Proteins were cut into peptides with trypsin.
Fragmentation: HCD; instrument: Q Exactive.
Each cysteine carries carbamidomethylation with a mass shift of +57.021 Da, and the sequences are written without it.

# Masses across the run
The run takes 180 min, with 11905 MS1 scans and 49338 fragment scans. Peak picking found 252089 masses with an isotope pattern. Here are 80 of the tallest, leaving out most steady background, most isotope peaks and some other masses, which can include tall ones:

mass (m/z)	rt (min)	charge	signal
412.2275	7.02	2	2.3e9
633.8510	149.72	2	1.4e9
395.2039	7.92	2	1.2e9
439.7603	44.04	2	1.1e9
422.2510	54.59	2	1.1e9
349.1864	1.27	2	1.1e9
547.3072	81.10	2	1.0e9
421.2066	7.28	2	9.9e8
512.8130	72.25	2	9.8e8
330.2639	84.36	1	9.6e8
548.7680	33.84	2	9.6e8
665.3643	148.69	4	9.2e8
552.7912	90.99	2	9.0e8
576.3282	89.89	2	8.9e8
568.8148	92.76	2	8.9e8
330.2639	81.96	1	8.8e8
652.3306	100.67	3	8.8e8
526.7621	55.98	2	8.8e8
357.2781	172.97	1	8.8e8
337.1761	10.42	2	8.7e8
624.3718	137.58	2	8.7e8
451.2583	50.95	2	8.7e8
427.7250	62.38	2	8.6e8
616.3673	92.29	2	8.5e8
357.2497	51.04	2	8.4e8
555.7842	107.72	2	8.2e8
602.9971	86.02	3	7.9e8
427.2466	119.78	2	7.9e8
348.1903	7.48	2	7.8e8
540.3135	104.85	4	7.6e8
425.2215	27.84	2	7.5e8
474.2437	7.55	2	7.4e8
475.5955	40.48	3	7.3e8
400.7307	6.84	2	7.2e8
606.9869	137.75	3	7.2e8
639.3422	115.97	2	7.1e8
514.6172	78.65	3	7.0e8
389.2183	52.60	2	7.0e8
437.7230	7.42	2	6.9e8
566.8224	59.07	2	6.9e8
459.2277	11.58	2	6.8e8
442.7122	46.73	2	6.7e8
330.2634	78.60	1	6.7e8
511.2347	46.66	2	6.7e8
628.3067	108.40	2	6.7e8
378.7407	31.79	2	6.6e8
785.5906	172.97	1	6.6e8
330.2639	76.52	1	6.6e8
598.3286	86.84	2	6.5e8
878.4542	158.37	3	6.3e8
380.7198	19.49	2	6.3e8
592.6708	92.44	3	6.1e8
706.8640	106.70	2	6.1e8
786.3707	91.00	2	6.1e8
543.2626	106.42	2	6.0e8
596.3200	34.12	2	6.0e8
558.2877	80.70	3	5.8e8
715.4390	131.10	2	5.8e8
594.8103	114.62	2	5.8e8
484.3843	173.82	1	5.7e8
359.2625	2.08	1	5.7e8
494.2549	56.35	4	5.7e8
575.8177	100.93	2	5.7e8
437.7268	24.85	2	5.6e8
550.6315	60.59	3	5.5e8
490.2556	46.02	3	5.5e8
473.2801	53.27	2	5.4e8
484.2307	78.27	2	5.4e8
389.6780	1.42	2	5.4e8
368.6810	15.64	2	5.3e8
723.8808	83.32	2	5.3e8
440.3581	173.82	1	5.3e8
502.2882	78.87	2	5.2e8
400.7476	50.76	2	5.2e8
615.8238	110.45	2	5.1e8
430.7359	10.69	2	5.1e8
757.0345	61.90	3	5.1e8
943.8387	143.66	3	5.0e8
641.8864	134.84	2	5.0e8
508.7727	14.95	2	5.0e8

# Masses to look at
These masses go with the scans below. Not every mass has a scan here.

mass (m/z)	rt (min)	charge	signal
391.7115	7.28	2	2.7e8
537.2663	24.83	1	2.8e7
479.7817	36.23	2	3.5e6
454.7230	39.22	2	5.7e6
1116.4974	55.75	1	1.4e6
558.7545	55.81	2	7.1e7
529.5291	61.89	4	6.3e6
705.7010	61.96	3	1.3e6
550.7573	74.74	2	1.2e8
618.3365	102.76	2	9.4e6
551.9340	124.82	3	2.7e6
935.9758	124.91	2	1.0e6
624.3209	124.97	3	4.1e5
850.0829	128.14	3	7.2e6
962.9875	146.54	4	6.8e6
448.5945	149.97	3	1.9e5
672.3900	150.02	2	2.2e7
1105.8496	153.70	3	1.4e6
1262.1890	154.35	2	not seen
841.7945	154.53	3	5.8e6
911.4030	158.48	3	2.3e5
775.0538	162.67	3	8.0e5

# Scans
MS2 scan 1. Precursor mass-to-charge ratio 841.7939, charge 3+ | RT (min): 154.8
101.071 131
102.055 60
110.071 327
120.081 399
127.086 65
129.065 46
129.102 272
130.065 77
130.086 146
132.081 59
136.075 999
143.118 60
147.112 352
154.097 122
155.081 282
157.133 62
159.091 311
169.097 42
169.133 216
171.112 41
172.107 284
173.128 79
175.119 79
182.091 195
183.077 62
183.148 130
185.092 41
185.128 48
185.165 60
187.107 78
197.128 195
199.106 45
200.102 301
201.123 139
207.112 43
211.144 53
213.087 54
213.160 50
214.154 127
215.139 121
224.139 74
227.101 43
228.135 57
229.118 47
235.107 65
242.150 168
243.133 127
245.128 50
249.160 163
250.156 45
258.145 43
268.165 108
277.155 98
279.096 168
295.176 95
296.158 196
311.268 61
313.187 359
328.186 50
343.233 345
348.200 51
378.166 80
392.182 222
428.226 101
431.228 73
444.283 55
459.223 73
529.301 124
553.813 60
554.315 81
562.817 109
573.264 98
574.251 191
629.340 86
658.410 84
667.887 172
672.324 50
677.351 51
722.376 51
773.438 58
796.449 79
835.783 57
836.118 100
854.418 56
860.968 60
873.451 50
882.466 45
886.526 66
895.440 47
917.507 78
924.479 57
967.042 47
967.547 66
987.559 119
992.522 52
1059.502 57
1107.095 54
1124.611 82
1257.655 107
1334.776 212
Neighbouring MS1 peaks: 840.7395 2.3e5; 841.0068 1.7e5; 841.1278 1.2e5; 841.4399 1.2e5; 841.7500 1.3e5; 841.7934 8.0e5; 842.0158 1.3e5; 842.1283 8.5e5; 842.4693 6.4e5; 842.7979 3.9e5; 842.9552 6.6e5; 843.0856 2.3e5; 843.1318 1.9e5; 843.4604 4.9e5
Possible peptides:
1. QALYDVLESGLPLHTLDITTPVK (0.99)
Peak assignments: 101.07 [a1], 102.06 [imm(E)], 110.07 [imm(H)], 129.10 [y1-H2O], 130.09 [y1-NH3], 136.08 [imm(Y)], 143.12 [int(GL-CO)], 147.11 [y1], 157.13 [int(AL-CO)], 169.13 [int(PV-CO)], 171.11 [int(GL)], 172.11 [a2], 182.09 [b2-H2O], 183.08 [b2-NH3], 183.15 [int(LP-CO)], 185.13 [int(AL)], 185.17 [int(VL-CO)], 197.13 [int(PV)], 199.11 [int(TP)], 200.10 [b2], 201.12 [int(LD-CO)], 211.14 [int(LP)], 213.16 [int(VL)], 215.14 [int(TL)], 229.12 [int(LD)], 243.13 [int(LE)], 249.16 [int(LY-CO)], 258.15 [int(SGL)], 268.17 [int(GLP)], 277.16 [int(LY)], 279.10 [int(YD)], 295.18 [b3-H2O], 296.16 [b3-NH3], 313.19 [b3], 328.19 [int(DVL)], 343.23 [y3], 348.20 [int(PLH)], 378.17 [int(YDV)], 392.18 [int(LYD)], 444.28 [y4], 459.22 [b4-NH3], 553.81 [y10-H2O 2+], 554.32 [y10-NH3 2+], 562.82 [y10 2+], 573.26 [b5-H2O], 574.25 [b5-NH3], 658.41 [y6], 667.89 [y12 2+], 672.32 [b6-H2O], 773.44 [y7], 796.45 [y15 2+], 835.78 [precursor-H2O 3+], 836.12 [precursor-NH3 3+], 860.97 [y16 2+], 886.53 [y8], 917.51 [y17 2+], 924.48 [b17-H2O 2+], 967.04 [y18 2+], 967.55 [y18 2+ iso1], 987.56 [y9], 1059.50 [b10-NH3], 1124.61 [y10], 1334.78 [y12]

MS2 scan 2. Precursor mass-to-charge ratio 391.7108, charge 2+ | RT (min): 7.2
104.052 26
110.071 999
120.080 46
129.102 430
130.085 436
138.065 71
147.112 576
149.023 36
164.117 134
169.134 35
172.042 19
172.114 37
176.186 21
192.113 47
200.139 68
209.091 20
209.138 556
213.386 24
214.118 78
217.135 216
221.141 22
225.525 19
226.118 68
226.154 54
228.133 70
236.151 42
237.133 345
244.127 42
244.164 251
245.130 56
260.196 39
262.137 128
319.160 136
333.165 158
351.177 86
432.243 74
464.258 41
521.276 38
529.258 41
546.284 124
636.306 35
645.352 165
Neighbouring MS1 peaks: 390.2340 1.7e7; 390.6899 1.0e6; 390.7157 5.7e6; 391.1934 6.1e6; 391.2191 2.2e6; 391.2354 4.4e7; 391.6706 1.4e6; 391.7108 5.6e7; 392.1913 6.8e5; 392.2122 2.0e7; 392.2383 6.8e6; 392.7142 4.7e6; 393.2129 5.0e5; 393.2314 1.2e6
Possible peptides:
1. HVNLGDK (0.99)
Peak assignments: 110.07 [imm(H)], 129.10 [y1-H2O], 130.09 [y1-NH3], 147.11 [y1], 200.14 [int(NL-CO)], 209.14 [a2], 214.12 [int(VN)], 228.13 [int(NL)], 237.13 [b2], 244.13 [y2-H2O], 262.14 [y2], 319.16 [y3], 333.17 [b3-H2O], 351.18 [b3], 432.24 [y4], 464.26 [b4], 521.28 [b5], 529.26 [y5-NH3], 546.28 [y5], 636.31 [b6], 645.35 [y6]

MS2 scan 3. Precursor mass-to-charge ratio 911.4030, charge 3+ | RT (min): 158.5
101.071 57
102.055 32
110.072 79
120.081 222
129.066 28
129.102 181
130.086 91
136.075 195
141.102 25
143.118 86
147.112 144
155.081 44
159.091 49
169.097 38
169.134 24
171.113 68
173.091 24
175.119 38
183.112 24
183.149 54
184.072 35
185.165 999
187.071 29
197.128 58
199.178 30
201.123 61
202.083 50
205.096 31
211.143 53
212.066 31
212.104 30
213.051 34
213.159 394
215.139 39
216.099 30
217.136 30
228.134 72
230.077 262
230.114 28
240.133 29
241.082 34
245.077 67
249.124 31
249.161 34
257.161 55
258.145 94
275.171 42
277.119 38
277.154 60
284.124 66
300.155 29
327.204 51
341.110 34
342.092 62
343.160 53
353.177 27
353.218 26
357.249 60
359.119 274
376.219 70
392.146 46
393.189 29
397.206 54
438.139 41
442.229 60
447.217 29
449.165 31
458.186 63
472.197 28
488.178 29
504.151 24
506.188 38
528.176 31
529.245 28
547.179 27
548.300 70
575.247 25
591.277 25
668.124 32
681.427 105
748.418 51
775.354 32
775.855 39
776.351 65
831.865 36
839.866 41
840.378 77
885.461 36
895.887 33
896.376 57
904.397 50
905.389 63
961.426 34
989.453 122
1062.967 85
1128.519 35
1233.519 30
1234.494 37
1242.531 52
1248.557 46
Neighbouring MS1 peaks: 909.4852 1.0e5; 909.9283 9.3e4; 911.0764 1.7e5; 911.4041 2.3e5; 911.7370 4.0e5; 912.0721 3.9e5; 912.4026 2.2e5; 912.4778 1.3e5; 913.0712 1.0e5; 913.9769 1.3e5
Possible peptides: unknown

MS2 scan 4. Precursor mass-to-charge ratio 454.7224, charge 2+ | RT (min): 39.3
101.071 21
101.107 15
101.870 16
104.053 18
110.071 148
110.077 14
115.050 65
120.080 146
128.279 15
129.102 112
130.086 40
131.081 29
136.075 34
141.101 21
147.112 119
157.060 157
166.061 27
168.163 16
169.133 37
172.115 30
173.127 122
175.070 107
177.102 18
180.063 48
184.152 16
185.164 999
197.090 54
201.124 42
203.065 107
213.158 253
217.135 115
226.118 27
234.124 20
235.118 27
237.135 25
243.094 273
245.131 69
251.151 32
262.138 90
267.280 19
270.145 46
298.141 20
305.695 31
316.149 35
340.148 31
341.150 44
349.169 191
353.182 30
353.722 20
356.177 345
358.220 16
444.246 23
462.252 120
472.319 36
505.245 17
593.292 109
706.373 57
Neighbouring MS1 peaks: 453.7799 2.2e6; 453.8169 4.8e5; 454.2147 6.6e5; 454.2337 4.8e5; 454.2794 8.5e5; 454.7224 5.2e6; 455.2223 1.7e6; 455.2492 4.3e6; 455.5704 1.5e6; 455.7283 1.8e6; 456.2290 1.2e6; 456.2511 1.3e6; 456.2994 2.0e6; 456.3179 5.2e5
Possible peptides:
1. SDLMISDK (0.95)
Peak assignments: 101.11 [imm(K)], 104.05 [imm(M)], 129.10 [y1-H2O], 130.09 [y1-NH3], 147.11 [y1], 175.07 [a2], 203.07 [b2], 262.14 [y2], 298.14 [b3-H2O], 316.15 [b3], 349.17 [y3], 444.25 [y4-H2O], 462.25 [y4], 593.29 [y5], 706.37 [y6]

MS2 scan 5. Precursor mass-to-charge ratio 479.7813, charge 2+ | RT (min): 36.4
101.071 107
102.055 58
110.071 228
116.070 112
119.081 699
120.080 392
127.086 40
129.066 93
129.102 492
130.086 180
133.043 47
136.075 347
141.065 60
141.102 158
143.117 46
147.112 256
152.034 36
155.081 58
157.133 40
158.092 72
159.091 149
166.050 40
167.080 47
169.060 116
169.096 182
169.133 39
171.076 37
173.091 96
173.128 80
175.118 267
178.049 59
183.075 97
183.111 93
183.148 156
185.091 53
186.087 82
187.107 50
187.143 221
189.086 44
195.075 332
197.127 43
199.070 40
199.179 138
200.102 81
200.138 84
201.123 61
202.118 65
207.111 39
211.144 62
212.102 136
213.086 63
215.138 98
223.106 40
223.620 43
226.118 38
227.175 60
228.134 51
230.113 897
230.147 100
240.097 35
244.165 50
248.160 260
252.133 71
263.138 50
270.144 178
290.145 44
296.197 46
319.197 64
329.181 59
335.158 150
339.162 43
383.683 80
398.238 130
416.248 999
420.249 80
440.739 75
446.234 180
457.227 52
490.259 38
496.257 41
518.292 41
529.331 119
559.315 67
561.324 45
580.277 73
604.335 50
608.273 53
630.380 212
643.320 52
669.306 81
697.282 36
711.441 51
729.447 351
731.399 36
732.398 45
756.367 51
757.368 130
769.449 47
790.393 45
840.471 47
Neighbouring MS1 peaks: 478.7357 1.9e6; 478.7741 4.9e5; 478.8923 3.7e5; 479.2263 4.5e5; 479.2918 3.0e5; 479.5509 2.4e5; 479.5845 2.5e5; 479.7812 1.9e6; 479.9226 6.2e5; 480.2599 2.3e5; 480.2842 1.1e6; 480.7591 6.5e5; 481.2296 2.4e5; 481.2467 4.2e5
Possible peptides:
1. TQVTLPATK (0.99)
Peak assignments: 101.07 [imm(Q)], 129.10 [y1-H2O], 130.09 [y1-NH3], 147.11 [y1], 202.12 [a2], 212.10 [b2-H2O], 213.09 [b2-NH3], 230.11 [b2], 230.15 [y2-H2O], 248.16 [y2], 252.13 [int(PAT-H2O)], 270.14 [int(PAT)], 319.20 [y3], 329.18 [b3], 398.24 [y4-H2O], 416.25 [y4], 420.25 [y8-H2O 2+], 529.33 [y5], 630.38 [y6], 711.44 [y7-H2O], 729.45 [y7]

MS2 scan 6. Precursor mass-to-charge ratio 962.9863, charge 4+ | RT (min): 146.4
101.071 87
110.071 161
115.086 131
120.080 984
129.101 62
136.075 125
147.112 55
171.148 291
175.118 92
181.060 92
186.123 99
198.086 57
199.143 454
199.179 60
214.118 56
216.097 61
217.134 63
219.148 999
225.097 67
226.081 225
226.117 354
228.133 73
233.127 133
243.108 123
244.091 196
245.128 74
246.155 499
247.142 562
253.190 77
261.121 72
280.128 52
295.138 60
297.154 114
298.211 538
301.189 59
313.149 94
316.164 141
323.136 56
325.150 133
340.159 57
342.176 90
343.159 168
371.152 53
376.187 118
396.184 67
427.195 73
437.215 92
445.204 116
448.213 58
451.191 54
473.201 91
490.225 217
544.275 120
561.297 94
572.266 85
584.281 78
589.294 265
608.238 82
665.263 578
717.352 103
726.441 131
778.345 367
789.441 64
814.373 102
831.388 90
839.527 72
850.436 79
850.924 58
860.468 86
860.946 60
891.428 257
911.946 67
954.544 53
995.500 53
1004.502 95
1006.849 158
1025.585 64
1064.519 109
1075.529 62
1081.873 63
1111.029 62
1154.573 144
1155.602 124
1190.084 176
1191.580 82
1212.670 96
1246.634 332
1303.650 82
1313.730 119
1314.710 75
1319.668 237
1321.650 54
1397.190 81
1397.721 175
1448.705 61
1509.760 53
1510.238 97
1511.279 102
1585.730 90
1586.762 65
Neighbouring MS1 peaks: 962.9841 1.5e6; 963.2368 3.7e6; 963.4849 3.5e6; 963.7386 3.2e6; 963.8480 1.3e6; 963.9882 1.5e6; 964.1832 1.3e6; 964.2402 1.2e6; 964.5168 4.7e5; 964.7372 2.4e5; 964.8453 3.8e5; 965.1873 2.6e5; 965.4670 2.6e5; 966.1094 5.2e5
Possible peptides:
1. FVENVQNPQSTLLASNALTHVHEPFAIILGCSDAR (0.99)
Peak assignments: 101.07 [imm(Q)], 110.07 [imm(H)], 120.08 [imm(F)], 175.12 [y1], 186.12 [int(NV-CO)], 214.12 [int(NV)], 216.10 [y4-NH3 2+], 217.13 [int(PF-CO)], 219.15 [a2], 226.08 [int(EN-H2O)], 226.12 [int(PQ)], 228.13 [int(VQ)], 243.11 [int(QN)], 244.09 [int(EN)], 245.13 [int(PF)], 246.16 [y2], 247.14 [b2], 295.14 [int(PQS-H2O)], 298.21 [int(LLA)], 313.15 [int(PQS)], 316.16 [int(PFA)], 325.15 [int(VEN-H2O)], 340.16 [int(QNP)], 342.18 [int(NVQ)], 343.16 [int(VEN)], 376.19 [b3], 437.22 [y8-H2O 2+], 445.20 [int(EPFA)], 448.21 [y4], 473.20 [b4-NH3], 490.23 [b4], 561.30 [a5], 572.27 [b5-NH3], 589.29 [b5], 608.24 [y5], 665.26 [y6], 717.35 [b6], 778.35 [y7], 814.37 [b7-NH3], 831.39 [b7], 891.43 [y8], 1004.50 [y9], 1006.85 [y28 3+], 1154.57 [y21 2+], 1190.08 [y22 2+], 1246.63 [y23 2+], 1319.67 [y12], 1397.19 [y26 2+], 1448.71 [y13], 1509.76 [y28 2+]

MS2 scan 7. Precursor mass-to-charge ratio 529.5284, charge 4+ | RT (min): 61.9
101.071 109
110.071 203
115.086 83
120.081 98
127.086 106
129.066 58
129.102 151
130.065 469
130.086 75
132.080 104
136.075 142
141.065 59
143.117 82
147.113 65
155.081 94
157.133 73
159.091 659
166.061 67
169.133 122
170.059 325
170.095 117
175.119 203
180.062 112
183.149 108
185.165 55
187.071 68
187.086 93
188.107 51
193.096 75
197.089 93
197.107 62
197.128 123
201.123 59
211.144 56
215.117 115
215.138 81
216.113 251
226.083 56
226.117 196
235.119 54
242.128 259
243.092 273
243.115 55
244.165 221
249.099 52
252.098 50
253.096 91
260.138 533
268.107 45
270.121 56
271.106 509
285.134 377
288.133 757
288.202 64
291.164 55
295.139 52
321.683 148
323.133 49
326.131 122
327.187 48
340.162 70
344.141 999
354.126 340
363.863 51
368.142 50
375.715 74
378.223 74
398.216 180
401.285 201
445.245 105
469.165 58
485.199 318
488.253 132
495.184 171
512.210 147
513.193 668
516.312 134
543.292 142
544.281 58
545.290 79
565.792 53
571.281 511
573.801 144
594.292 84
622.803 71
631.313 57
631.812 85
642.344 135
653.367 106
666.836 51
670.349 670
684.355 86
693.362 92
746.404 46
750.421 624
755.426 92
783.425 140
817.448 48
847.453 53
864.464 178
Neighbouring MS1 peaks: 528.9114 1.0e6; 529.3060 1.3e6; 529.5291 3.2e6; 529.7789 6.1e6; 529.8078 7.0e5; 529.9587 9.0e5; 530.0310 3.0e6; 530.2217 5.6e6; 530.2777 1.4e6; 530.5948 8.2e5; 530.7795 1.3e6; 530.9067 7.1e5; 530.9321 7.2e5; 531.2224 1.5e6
Possible peptides:
1. VERGEVIADGPQNPHDILR (0.99)
Peak assignments: 101.07 [imm(Q)], 110.07 [imm(H)], 175.12 [y1], 201.12 [a2], 288.20 [y2], 327.19 [y5 2+], 340.16 [int(PQN)], 363.86 [y9 3+], 375.72 [y6 2+], 401.29 [y3], 488.25 [y8-NH3 2+], 516.31 [y4], 545.29 [y9 2+], 571.28 [b5], 573.80 [y10 2+], 622.80 [y11-NH3 2+], 631.31 [y11 2+], 631.81 [y11 2+ iso1], 653.37 [y5], 666.84 [y12 2+], 670.35 [b6], 750.42 [y6], 783.43 [b7], 864.46 [y7]

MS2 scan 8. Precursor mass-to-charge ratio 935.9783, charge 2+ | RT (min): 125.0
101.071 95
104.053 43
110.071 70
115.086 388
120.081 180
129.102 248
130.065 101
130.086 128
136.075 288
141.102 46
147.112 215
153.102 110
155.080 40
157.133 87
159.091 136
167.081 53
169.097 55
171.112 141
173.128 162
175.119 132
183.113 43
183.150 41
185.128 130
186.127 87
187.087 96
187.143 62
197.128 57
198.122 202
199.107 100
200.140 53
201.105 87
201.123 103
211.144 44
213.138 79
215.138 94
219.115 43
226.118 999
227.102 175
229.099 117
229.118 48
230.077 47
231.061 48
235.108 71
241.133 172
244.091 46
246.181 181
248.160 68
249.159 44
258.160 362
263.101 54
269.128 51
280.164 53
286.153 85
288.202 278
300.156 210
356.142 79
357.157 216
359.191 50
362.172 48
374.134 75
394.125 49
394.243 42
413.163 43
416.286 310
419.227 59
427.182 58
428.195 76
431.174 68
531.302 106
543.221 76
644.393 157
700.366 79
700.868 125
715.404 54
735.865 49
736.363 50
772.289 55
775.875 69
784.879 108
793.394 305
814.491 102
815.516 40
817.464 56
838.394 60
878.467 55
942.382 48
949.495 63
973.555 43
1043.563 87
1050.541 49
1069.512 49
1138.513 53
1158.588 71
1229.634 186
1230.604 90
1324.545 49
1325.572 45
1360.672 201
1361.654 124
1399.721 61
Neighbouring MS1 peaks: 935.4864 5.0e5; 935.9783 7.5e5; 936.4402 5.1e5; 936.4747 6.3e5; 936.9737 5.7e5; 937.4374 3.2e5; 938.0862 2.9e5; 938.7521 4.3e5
Possible peptides:
1. WVPQMADNDAVLN[+0.9840]GIVK (0.99)
Peak assignments: 101.07 [imm(Q)], 104.05 [imm(M)], 129.10 [y1-H2O], 130.09 [y1-NH3], 147.11 [y1], 159.09 [imm(W)], 246.18 [y2], 258.16 [a2], 286.15 [b2], 357.16 [int(PQM)], 416.29 [y4], 428.20 [int(PQMA)], 543.22 [int(PQMAD)], 644.39 [y6], 735.87 [y14-H2O 2+], 736.36 [y14-NH3 2+], 784.88 [y15-NH3 2+], 793.39 [y15 2+], 814.49 [y8], 1043.56 [y10], 1158.59 [y11], 1229.63 [y12], 1360.67 [y13]

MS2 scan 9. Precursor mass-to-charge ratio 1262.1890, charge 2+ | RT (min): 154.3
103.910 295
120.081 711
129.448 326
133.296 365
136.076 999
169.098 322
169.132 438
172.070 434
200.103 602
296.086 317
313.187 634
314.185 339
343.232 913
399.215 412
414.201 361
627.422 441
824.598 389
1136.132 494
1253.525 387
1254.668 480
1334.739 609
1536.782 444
Same neutral mass as scan 1, at another charge and at about the same time. Shared peaks include scan 1's b2, b3 and y3.
Possible peptides:
1. QALYDVLESGLPLHTLDITTPVK (0.60)
2. other (0.40)
Peak assignments: 136.08 [imm(Y)], 200.10 [b2], 313.19 [b3], 343.23 [y3], 1536.78 [b14]

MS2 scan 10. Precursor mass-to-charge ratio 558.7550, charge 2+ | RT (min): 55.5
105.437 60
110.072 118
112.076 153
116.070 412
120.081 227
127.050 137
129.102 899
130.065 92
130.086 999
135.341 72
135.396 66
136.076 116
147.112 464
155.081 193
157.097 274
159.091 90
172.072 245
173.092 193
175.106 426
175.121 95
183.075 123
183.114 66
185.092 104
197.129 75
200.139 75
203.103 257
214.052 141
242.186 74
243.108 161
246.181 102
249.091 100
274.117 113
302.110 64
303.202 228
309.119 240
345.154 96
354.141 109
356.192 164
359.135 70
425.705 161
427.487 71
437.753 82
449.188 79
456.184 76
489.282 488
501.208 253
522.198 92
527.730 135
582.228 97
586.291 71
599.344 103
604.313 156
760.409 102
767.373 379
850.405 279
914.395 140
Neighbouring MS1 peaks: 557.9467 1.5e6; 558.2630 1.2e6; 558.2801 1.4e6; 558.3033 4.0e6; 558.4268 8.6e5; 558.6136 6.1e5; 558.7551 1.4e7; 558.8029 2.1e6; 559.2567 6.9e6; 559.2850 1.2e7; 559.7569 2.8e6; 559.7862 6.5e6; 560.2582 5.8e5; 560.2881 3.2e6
Possible peptides:
1. TTM[+15.9949]YDWGVK (0.99)
Peak assignments: 129.10 [y1-H2O], 130.09 [y1-NH3], 136.08 [imm(Y)], 147.11 [y1], 159.09 [imm(W)], 175.11 [a2], 185.09 [b2-H2O], 203.10 [b2], 246.18 [y2], 303.20 [y3], 359.14 [int(DWG)], 449.19 [y7-NH3 2+], 489.28 [y4], 522.20 [int(YDWG)], 586.29 [y5-H2O], 604.31 [y5], 767.37 [y6], 850.41 [y7-CH4SO], 914.40 [y7]

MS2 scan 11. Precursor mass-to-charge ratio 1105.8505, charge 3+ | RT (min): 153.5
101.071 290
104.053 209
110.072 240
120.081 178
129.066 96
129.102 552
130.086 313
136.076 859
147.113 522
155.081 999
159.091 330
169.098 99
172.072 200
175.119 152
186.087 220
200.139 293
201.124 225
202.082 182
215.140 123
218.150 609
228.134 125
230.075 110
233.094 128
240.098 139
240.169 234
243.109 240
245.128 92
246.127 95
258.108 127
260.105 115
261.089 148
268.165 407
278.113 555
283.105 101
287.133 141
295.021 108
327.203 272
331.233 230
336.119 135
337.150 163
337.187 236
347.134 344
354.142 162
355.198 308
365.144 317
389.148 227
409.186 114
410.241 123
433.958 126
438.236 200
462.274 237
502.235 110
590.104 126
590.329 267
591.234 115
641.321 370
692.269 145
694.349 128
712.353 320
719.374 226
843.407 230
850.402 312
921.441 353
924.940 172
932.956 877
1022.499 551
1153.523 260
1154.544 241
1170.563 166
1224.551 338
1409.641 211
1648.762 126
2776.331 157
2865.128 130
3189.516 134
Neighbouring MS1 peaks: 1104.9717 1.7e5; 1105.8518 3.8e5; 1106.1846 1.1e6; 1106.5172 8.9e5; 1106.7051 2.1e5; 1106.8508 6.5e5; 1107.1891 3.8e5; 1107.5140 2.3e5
Possible peptides:
1. YNSLSSMNLQGNAAPGLSTGQAMTAMEQMIAK (0.90)
Peak assignments: 101.07 [imm(Q)], 104.05 [imm(M)], 129.10 [y1-H2O], 130.09 [y1-NH3], 136.08 [imm(Y)], 147.11 [y1], 155.08 [int(PG)], 169.10 [int(AP)], 172.07 [int(GN)], 186.09 [int(QG)], 200.14 [y2-H2O], 201.12 [y2-NH3], 202.08 [int(NS)], 218.15 [y2], 228.13 [int(NL)], 233.09 [int(MT)], 240.10 [int(EQ-H2O)], 243.11 [int(GNA)], 258.11 [int(EQ)], 260.11 [b2-H2O], 261.09 [b2-NH3], 268.17 [int(PGL)], 278.11 [b2], 287.13 [int(TGQ)], 331.23 [y3], 337.15 [a3], 347.13 [b3-H2O], 355.20 [int(PGLS)], 365.14 [b3], 389.15 [int(MEQ)], 462.27 [y4], 502.24 [int(EQMI)], 590.33 [y5], 719.37 [y6], 850.40 [y7], 921.44 [y8], 932.96 [y18 2+], 1022.50 [y9], 1153.52 [y10], 1409.64 [y13]

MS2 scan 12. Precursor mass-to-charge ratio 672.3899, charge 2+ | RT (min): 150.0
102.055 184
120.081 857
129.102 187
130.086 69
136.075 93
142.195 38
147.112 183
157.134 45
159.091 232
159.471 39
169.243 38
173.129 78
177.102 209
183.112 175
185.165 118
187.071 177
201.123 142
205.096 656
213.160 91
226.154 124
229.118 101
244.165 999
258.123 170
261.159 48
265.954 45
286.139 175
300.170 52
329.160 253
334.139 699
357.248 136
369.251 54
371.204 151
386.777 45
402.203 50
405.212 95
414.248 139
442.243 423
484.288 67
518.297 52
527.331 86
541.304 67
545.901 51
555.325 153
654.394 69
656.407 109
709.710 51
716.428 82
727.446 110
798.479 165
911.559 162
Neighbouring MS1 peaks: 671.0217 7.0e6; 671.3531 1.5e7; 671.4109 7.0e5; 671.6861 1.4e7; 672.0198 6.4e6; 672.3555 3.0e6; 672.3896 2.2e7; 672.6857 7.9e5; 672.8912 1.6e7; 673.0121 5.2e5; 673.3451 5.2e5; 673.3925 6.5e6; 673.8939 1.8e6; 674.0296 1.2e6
Possible peptides:
1. FGEVLAAWIIPK (0.99)
Peak assignments: 102.06 [imm(E)], 120.08 [imm(F)], 129.10 [y1-H2O], 130.09 [y1-NH3], 147.11 [y1], 159.09 [imm(W)], 177.10 [a2], 185.17 [int(VL-CO)], 187.07 [int(GE)], 201.12 [int(EV-CO)], 205.10 [b2], 213.16 [int(VL)], 226.15 [y2-H2O], 229.12 [int(EV)], 244.17 [y2], 258.12 [int(AW)], 286.14 [int(GEV)], 300.17 [int(WI)], 329.16 [int(AAW)], 334.14 [b3], 357.25 [y3], 371.20 [int(AWI)], 442.24 [int(LAAW)], 484.29 [int(AWII)], 656.41 [y5], 727.45 [y6], 798.48 [y7], 911.56 [y8]

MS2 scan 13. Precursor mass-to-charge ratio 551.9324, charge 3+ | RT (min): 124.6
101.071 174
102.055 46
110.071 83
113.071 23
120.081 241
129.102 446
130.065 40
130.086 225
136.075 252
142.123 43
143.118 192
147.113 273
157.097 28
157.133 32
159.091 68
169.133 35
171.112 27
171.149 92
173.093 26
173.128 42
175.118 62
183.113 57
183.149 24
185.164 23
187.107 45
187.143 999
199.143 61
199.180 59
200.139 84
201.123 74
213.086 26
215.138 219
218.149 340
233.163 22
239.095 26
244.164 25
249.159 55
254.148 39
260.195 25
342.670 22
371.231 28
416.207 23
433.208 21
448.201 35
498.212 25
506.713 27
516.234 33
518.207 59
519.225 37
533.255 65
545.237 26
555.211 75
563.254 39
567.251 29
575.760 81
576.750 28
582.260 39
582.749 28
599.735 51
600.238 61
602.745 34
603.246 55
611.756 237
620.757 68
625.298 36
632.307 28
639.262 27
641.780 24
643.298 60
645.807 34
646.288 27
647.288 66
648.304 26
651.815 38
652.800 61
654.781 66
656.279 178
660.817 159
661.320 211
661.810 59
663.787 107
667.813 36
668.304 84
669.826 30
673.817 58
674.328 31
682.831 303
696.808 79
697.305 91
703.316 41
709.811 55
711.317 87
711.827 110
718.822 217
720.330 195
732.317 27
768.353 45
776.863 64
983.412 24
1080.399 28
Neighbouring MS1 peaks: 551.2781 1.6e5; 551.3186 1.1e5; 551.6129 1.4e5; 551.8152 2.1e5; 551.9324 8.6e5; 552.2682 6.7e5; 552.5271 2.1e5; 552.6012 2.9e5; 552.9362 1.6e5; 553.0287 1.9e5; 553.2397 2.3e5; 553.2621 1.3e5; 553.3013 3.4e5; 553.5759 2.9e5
Possible peptides:
1. TLLYGGLFAYPADSK with a calcium ion in place of two protons (+37.947 Da) (unlocalised) (0.30)
2. other (0.70)
Peak assignments: 120.08 [imm(F)], 129.10 [y1-H2O], 130.09 [y1-NH3], 136.08 [imm(Y)], 147.11 [y1], 187.14 [a2], 215.14 [b2], 516.23 [y9-H2O 2+], 545.24 [y10-NH3 2+], 555.21 [y5], 582.26 [y11 2+], 654.78 [y12-H2O 2+], 663.79 [y12 2+], 711.32 [y13-H2O 2+], 711.83 [y13-NH3 2+], 720.33 [y13 2+], 768.35 [y14-NH3 2+], 776.86 [y14 2+]

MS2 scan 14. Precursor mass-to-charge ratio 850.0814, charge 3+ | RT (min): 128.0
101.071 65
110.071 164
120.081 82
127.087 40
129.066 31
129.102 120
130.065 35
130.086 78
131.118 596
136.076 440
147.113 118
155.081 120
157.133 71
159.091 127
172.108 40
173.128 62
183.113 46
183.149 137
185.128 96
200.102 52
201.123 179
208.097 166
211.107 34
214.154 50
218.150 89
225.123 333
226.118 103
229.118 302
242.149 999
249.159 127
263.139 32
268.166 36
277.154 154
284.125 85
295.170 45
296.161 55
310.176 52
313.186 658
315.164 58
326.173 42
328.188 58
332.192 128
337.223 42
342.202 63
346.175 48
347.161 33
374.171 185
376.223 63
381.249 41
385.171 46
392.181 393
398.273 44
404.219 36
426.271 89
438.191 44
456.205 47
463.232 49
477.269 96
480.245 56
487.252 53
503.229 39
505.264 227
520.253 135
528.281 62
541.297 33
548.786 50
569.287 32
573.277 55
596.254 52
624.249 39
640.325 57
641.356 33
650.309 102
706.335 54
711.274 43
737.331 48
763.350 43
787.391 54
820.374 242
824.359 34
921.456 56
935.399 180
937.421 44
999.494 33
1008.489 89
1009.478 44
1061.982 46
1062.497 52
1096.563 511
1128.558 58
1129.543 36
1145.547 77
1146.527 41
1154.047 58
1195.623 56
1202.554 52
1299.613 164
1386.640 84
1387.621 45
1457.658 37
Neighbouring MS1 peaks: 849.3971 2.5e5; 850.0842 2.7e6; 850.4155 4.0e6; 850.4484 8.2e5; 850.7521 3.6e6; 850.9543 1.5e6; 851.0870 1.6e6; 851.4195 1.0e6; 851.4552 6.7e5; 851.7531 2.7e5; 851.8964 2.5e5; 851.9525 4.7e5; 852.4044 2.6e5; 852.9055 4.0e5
Possible peptides:
1. LQALLDWNHASPGPIDGGWGMNAK (0.99)
Peak assignments: 101.07 [imm(Q)], 110.07 [imm(H)], 127.09 [int(PG-CO)], 129.10 [y1-H2O], 130.09 [y1-NH3], 147.11 [y1], 155.08 [int(PG)], 157.13 [int(AL-CO)], 159.09 [imm(W)], 172.11 [int(QA-CO)], 185.13 [int(AL)], 200.10 [int(QA)], 201.12 [y2-NH3], 214.15 [a2], 218.15 [y2], 225.12 [b2-NH3], 229.12 [int(LD)], 242.15 [b2], 268.17 [int(GPI)], 296.16 [b3-NH3], 313.19 [b3], 315.16 [y3-NH3], 326.17 [int(PID)], 332.19 [y3], 342.20 [int(LLD)], 398.27 [a4], 426.27 [b4], 463.23 [y4], 480.25 [int(PGPID)], 503.23 [y5-NH3], 520.25 [y5], 528.28 [int(LLDW)], 573.28 [y11 2+], 650.31 [y13 2+], 706.34 [y6], 763.35 [y7], 820.37 [y8], 935.40 [y9], 1061.98 [y20 2+], 1145.55 [y11], 1154.05 [y22 2+], 1202.55 [y12], 1299.61 [y13], 1386.64 [y14], 1457.66 [y15]

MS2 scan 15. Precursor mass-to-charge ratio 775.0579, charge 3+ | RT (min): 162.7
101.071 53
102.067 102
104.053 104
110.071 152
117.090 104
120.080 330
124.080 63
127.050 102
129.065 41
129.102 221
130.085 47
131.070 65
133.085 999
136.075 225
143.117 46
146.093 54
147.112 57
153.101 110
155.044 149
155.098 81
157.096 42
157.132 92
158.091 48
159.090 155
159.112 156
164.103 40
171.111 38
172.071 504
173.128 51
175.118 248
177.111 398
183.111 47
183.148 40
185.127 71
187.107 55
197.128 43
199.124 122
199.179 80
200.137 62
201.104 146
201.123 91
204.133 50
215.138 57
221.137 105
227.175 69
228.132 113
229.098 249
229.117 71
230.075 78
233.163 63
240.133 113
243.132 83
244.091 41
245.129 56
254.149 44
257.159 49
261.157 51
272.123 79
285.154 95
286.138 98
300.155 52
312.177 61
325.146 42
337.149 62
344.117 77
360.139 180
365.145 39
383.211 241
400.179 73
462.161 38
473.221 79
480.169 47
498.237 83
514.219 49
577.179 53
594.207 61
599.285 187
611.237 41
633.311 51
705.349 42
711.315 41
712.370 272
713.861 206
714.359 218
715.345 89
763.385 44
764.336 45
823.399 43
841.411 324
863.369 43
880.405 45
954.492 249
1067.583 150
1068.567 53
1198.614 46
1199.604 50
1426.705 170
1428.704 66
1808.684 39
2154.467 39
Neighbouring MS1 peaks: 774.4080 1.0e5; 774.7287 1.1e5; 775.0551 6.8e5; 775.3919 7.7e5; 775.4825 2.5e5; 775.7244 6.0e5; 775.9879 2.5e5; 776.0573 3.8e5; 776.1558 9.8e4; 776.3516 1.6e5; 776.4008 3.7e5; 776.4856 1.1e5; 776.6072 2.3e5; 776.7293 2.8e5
Possible peptides:
1. GNLNNDLGVPMMLLELTDAHR (0.99)
Peak assignments: 104.05 [imm(M)], 110.07 [imm(H)], 155.04 [b2-NH3], 158.09 [y1-NH3], 172.07 [b2], 175.12 [y1], 254.15 [int(GVP)], 257.16 [a3], 285.15 [b3], 286.14 [int(DLG)], 312.18 [y2], 344.12 [int(NND)], 360.14 [int(PMM)], 383.21 [y3], 400.18 [int(NDLG)], 473.22 [int(PMML)], 498.24 [y4], 599.29 [y5], 611.24 [b6-NH3], 705.35 [y12-NH3 2+], 712.37 [y6], 713.86 [y12 2+], 714.36 [y12 2+ iso1], 715.35 [int(PMMLLE)], 763.39 [y13 2+], 823.40 [y7-H2O], 841.41 [y7], 880.41 [b9-NH3], 954.49 [y8], 1067.58 [y9], 1198.61 [y10], 1426.71 [y12]

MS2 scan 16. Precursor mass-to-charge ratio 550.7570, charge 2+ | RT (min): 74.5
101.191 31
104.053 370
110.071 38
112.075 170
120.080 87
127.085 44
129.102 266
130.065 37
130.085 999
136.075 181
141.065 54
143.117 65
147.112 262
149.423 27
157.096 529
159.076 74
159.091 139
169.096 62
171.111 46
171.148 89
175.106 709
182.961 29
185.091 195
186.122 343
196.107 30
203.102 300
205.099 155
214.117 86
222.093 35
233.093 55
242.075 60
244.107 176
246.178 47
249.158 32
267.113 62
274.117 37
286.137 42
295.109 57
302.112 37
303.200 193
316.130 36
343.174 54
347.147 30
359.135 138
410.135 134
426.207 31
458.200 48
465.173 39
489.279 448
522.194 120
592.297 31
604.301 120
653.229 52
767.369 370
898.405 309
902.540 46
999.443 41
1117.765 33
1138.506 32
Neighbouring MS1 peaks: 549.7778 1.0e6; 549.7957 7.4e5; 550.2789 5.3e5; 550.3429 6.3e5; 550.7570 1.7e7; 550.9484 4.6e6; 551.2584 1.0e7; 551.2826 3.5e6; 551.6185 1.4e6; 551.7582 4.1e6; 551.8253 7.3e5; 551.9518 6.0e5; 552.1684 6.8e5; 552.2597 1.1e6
Against scan 10, this peptide measures about 16.00 Da lighter. The peaks in common include that scan's b2, y1, y2, y3, y4, y5 and y6. Moved by the same mass: scan 10's y7 to 898.41.
Possible peptides:
1. TTMYDWGVK (0.99)
Peak assignments: 104.05 [imm(M)], 129.10 [y1-H2O], 130.09 [y1-NH3], 136.08 [imm(Y)], 147.11 [y1], 157.10 [int(GV)], 159.09 [imm(W)], 175.11 [a2], 185.09 [b2-H2O], 203.10 [b2], 205.10 [int(TM-CO)], 233.09 [int(TM)], 244.11 [int(WG)], 246.18 [y2], 267.11 [int(MY-CO)], 274.12 [int(DW-CO)], 295.11 [int(MY)], 302.11 [int(DW)], 303.20 [y3], 316.13 [b3-H2O], 343.17 [int(WGV)], 359.14 [int(DWG)], 410.14 [int(MYD)], 458.20 [int(DWGV)], 465.17 [int(YDW)], 489.28 [y4], 522.19 [int(YDWG)], 604.30 [y5], 767.37 [y6], 898.41 [y7], 999.44 [y8]

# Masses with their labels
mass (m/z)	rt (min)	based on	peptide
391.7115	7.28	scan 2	HVNLGDK
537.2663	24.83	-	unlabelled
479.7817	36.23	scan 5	TQVTLPATK
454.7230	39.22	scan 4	SDLMISDK
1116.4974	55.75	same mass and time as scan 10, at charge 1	TTM[+15.9949]YDWGVK
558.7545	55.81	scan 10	TTM[+15.9949]YDWGVK
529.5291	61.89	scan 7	VERGEVIADGPQNPHDILR
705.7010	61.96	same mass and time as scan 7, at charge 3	VERGEVIADGPQNPHDILR
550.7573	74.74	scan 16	TTMYDWGVK
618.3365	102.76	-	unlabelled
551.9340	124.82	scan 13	TLLYGGLFAYPADSK plus a calcium ion in place of two protons (+37.947 Da), site not determined (only a guess)
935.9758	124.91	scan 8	WVPQMADNDAVLN[+0.9840]GIVK
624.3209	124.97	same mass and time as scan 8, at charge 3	WVPQMADNDAVLN[+0.9840]GIVK
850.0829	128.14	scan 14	LQALLDWNHASPGPIDGGWGMNAK
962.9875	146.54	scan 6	FVENVQNPQSTLLASNALTHVHEPFAIILGCSDAR
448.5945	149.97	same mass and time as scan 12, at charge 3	FGEVLAAWIIPK
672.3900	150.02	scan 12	FGEVLAAWIIPK
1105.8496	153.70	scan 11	YNSLSSMNLQGNAAPGLSTGQAMTAMEQMIAK
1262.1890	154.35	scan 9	QALYDVLESGLPLHTLDITTPVK (uncertain)
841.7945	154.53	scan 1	QALYDVLESGLPLHTLDITTPVK
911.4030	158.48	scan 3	unlabelled
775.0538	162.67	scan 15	GNLNNDLGVPMMLLELTDAHR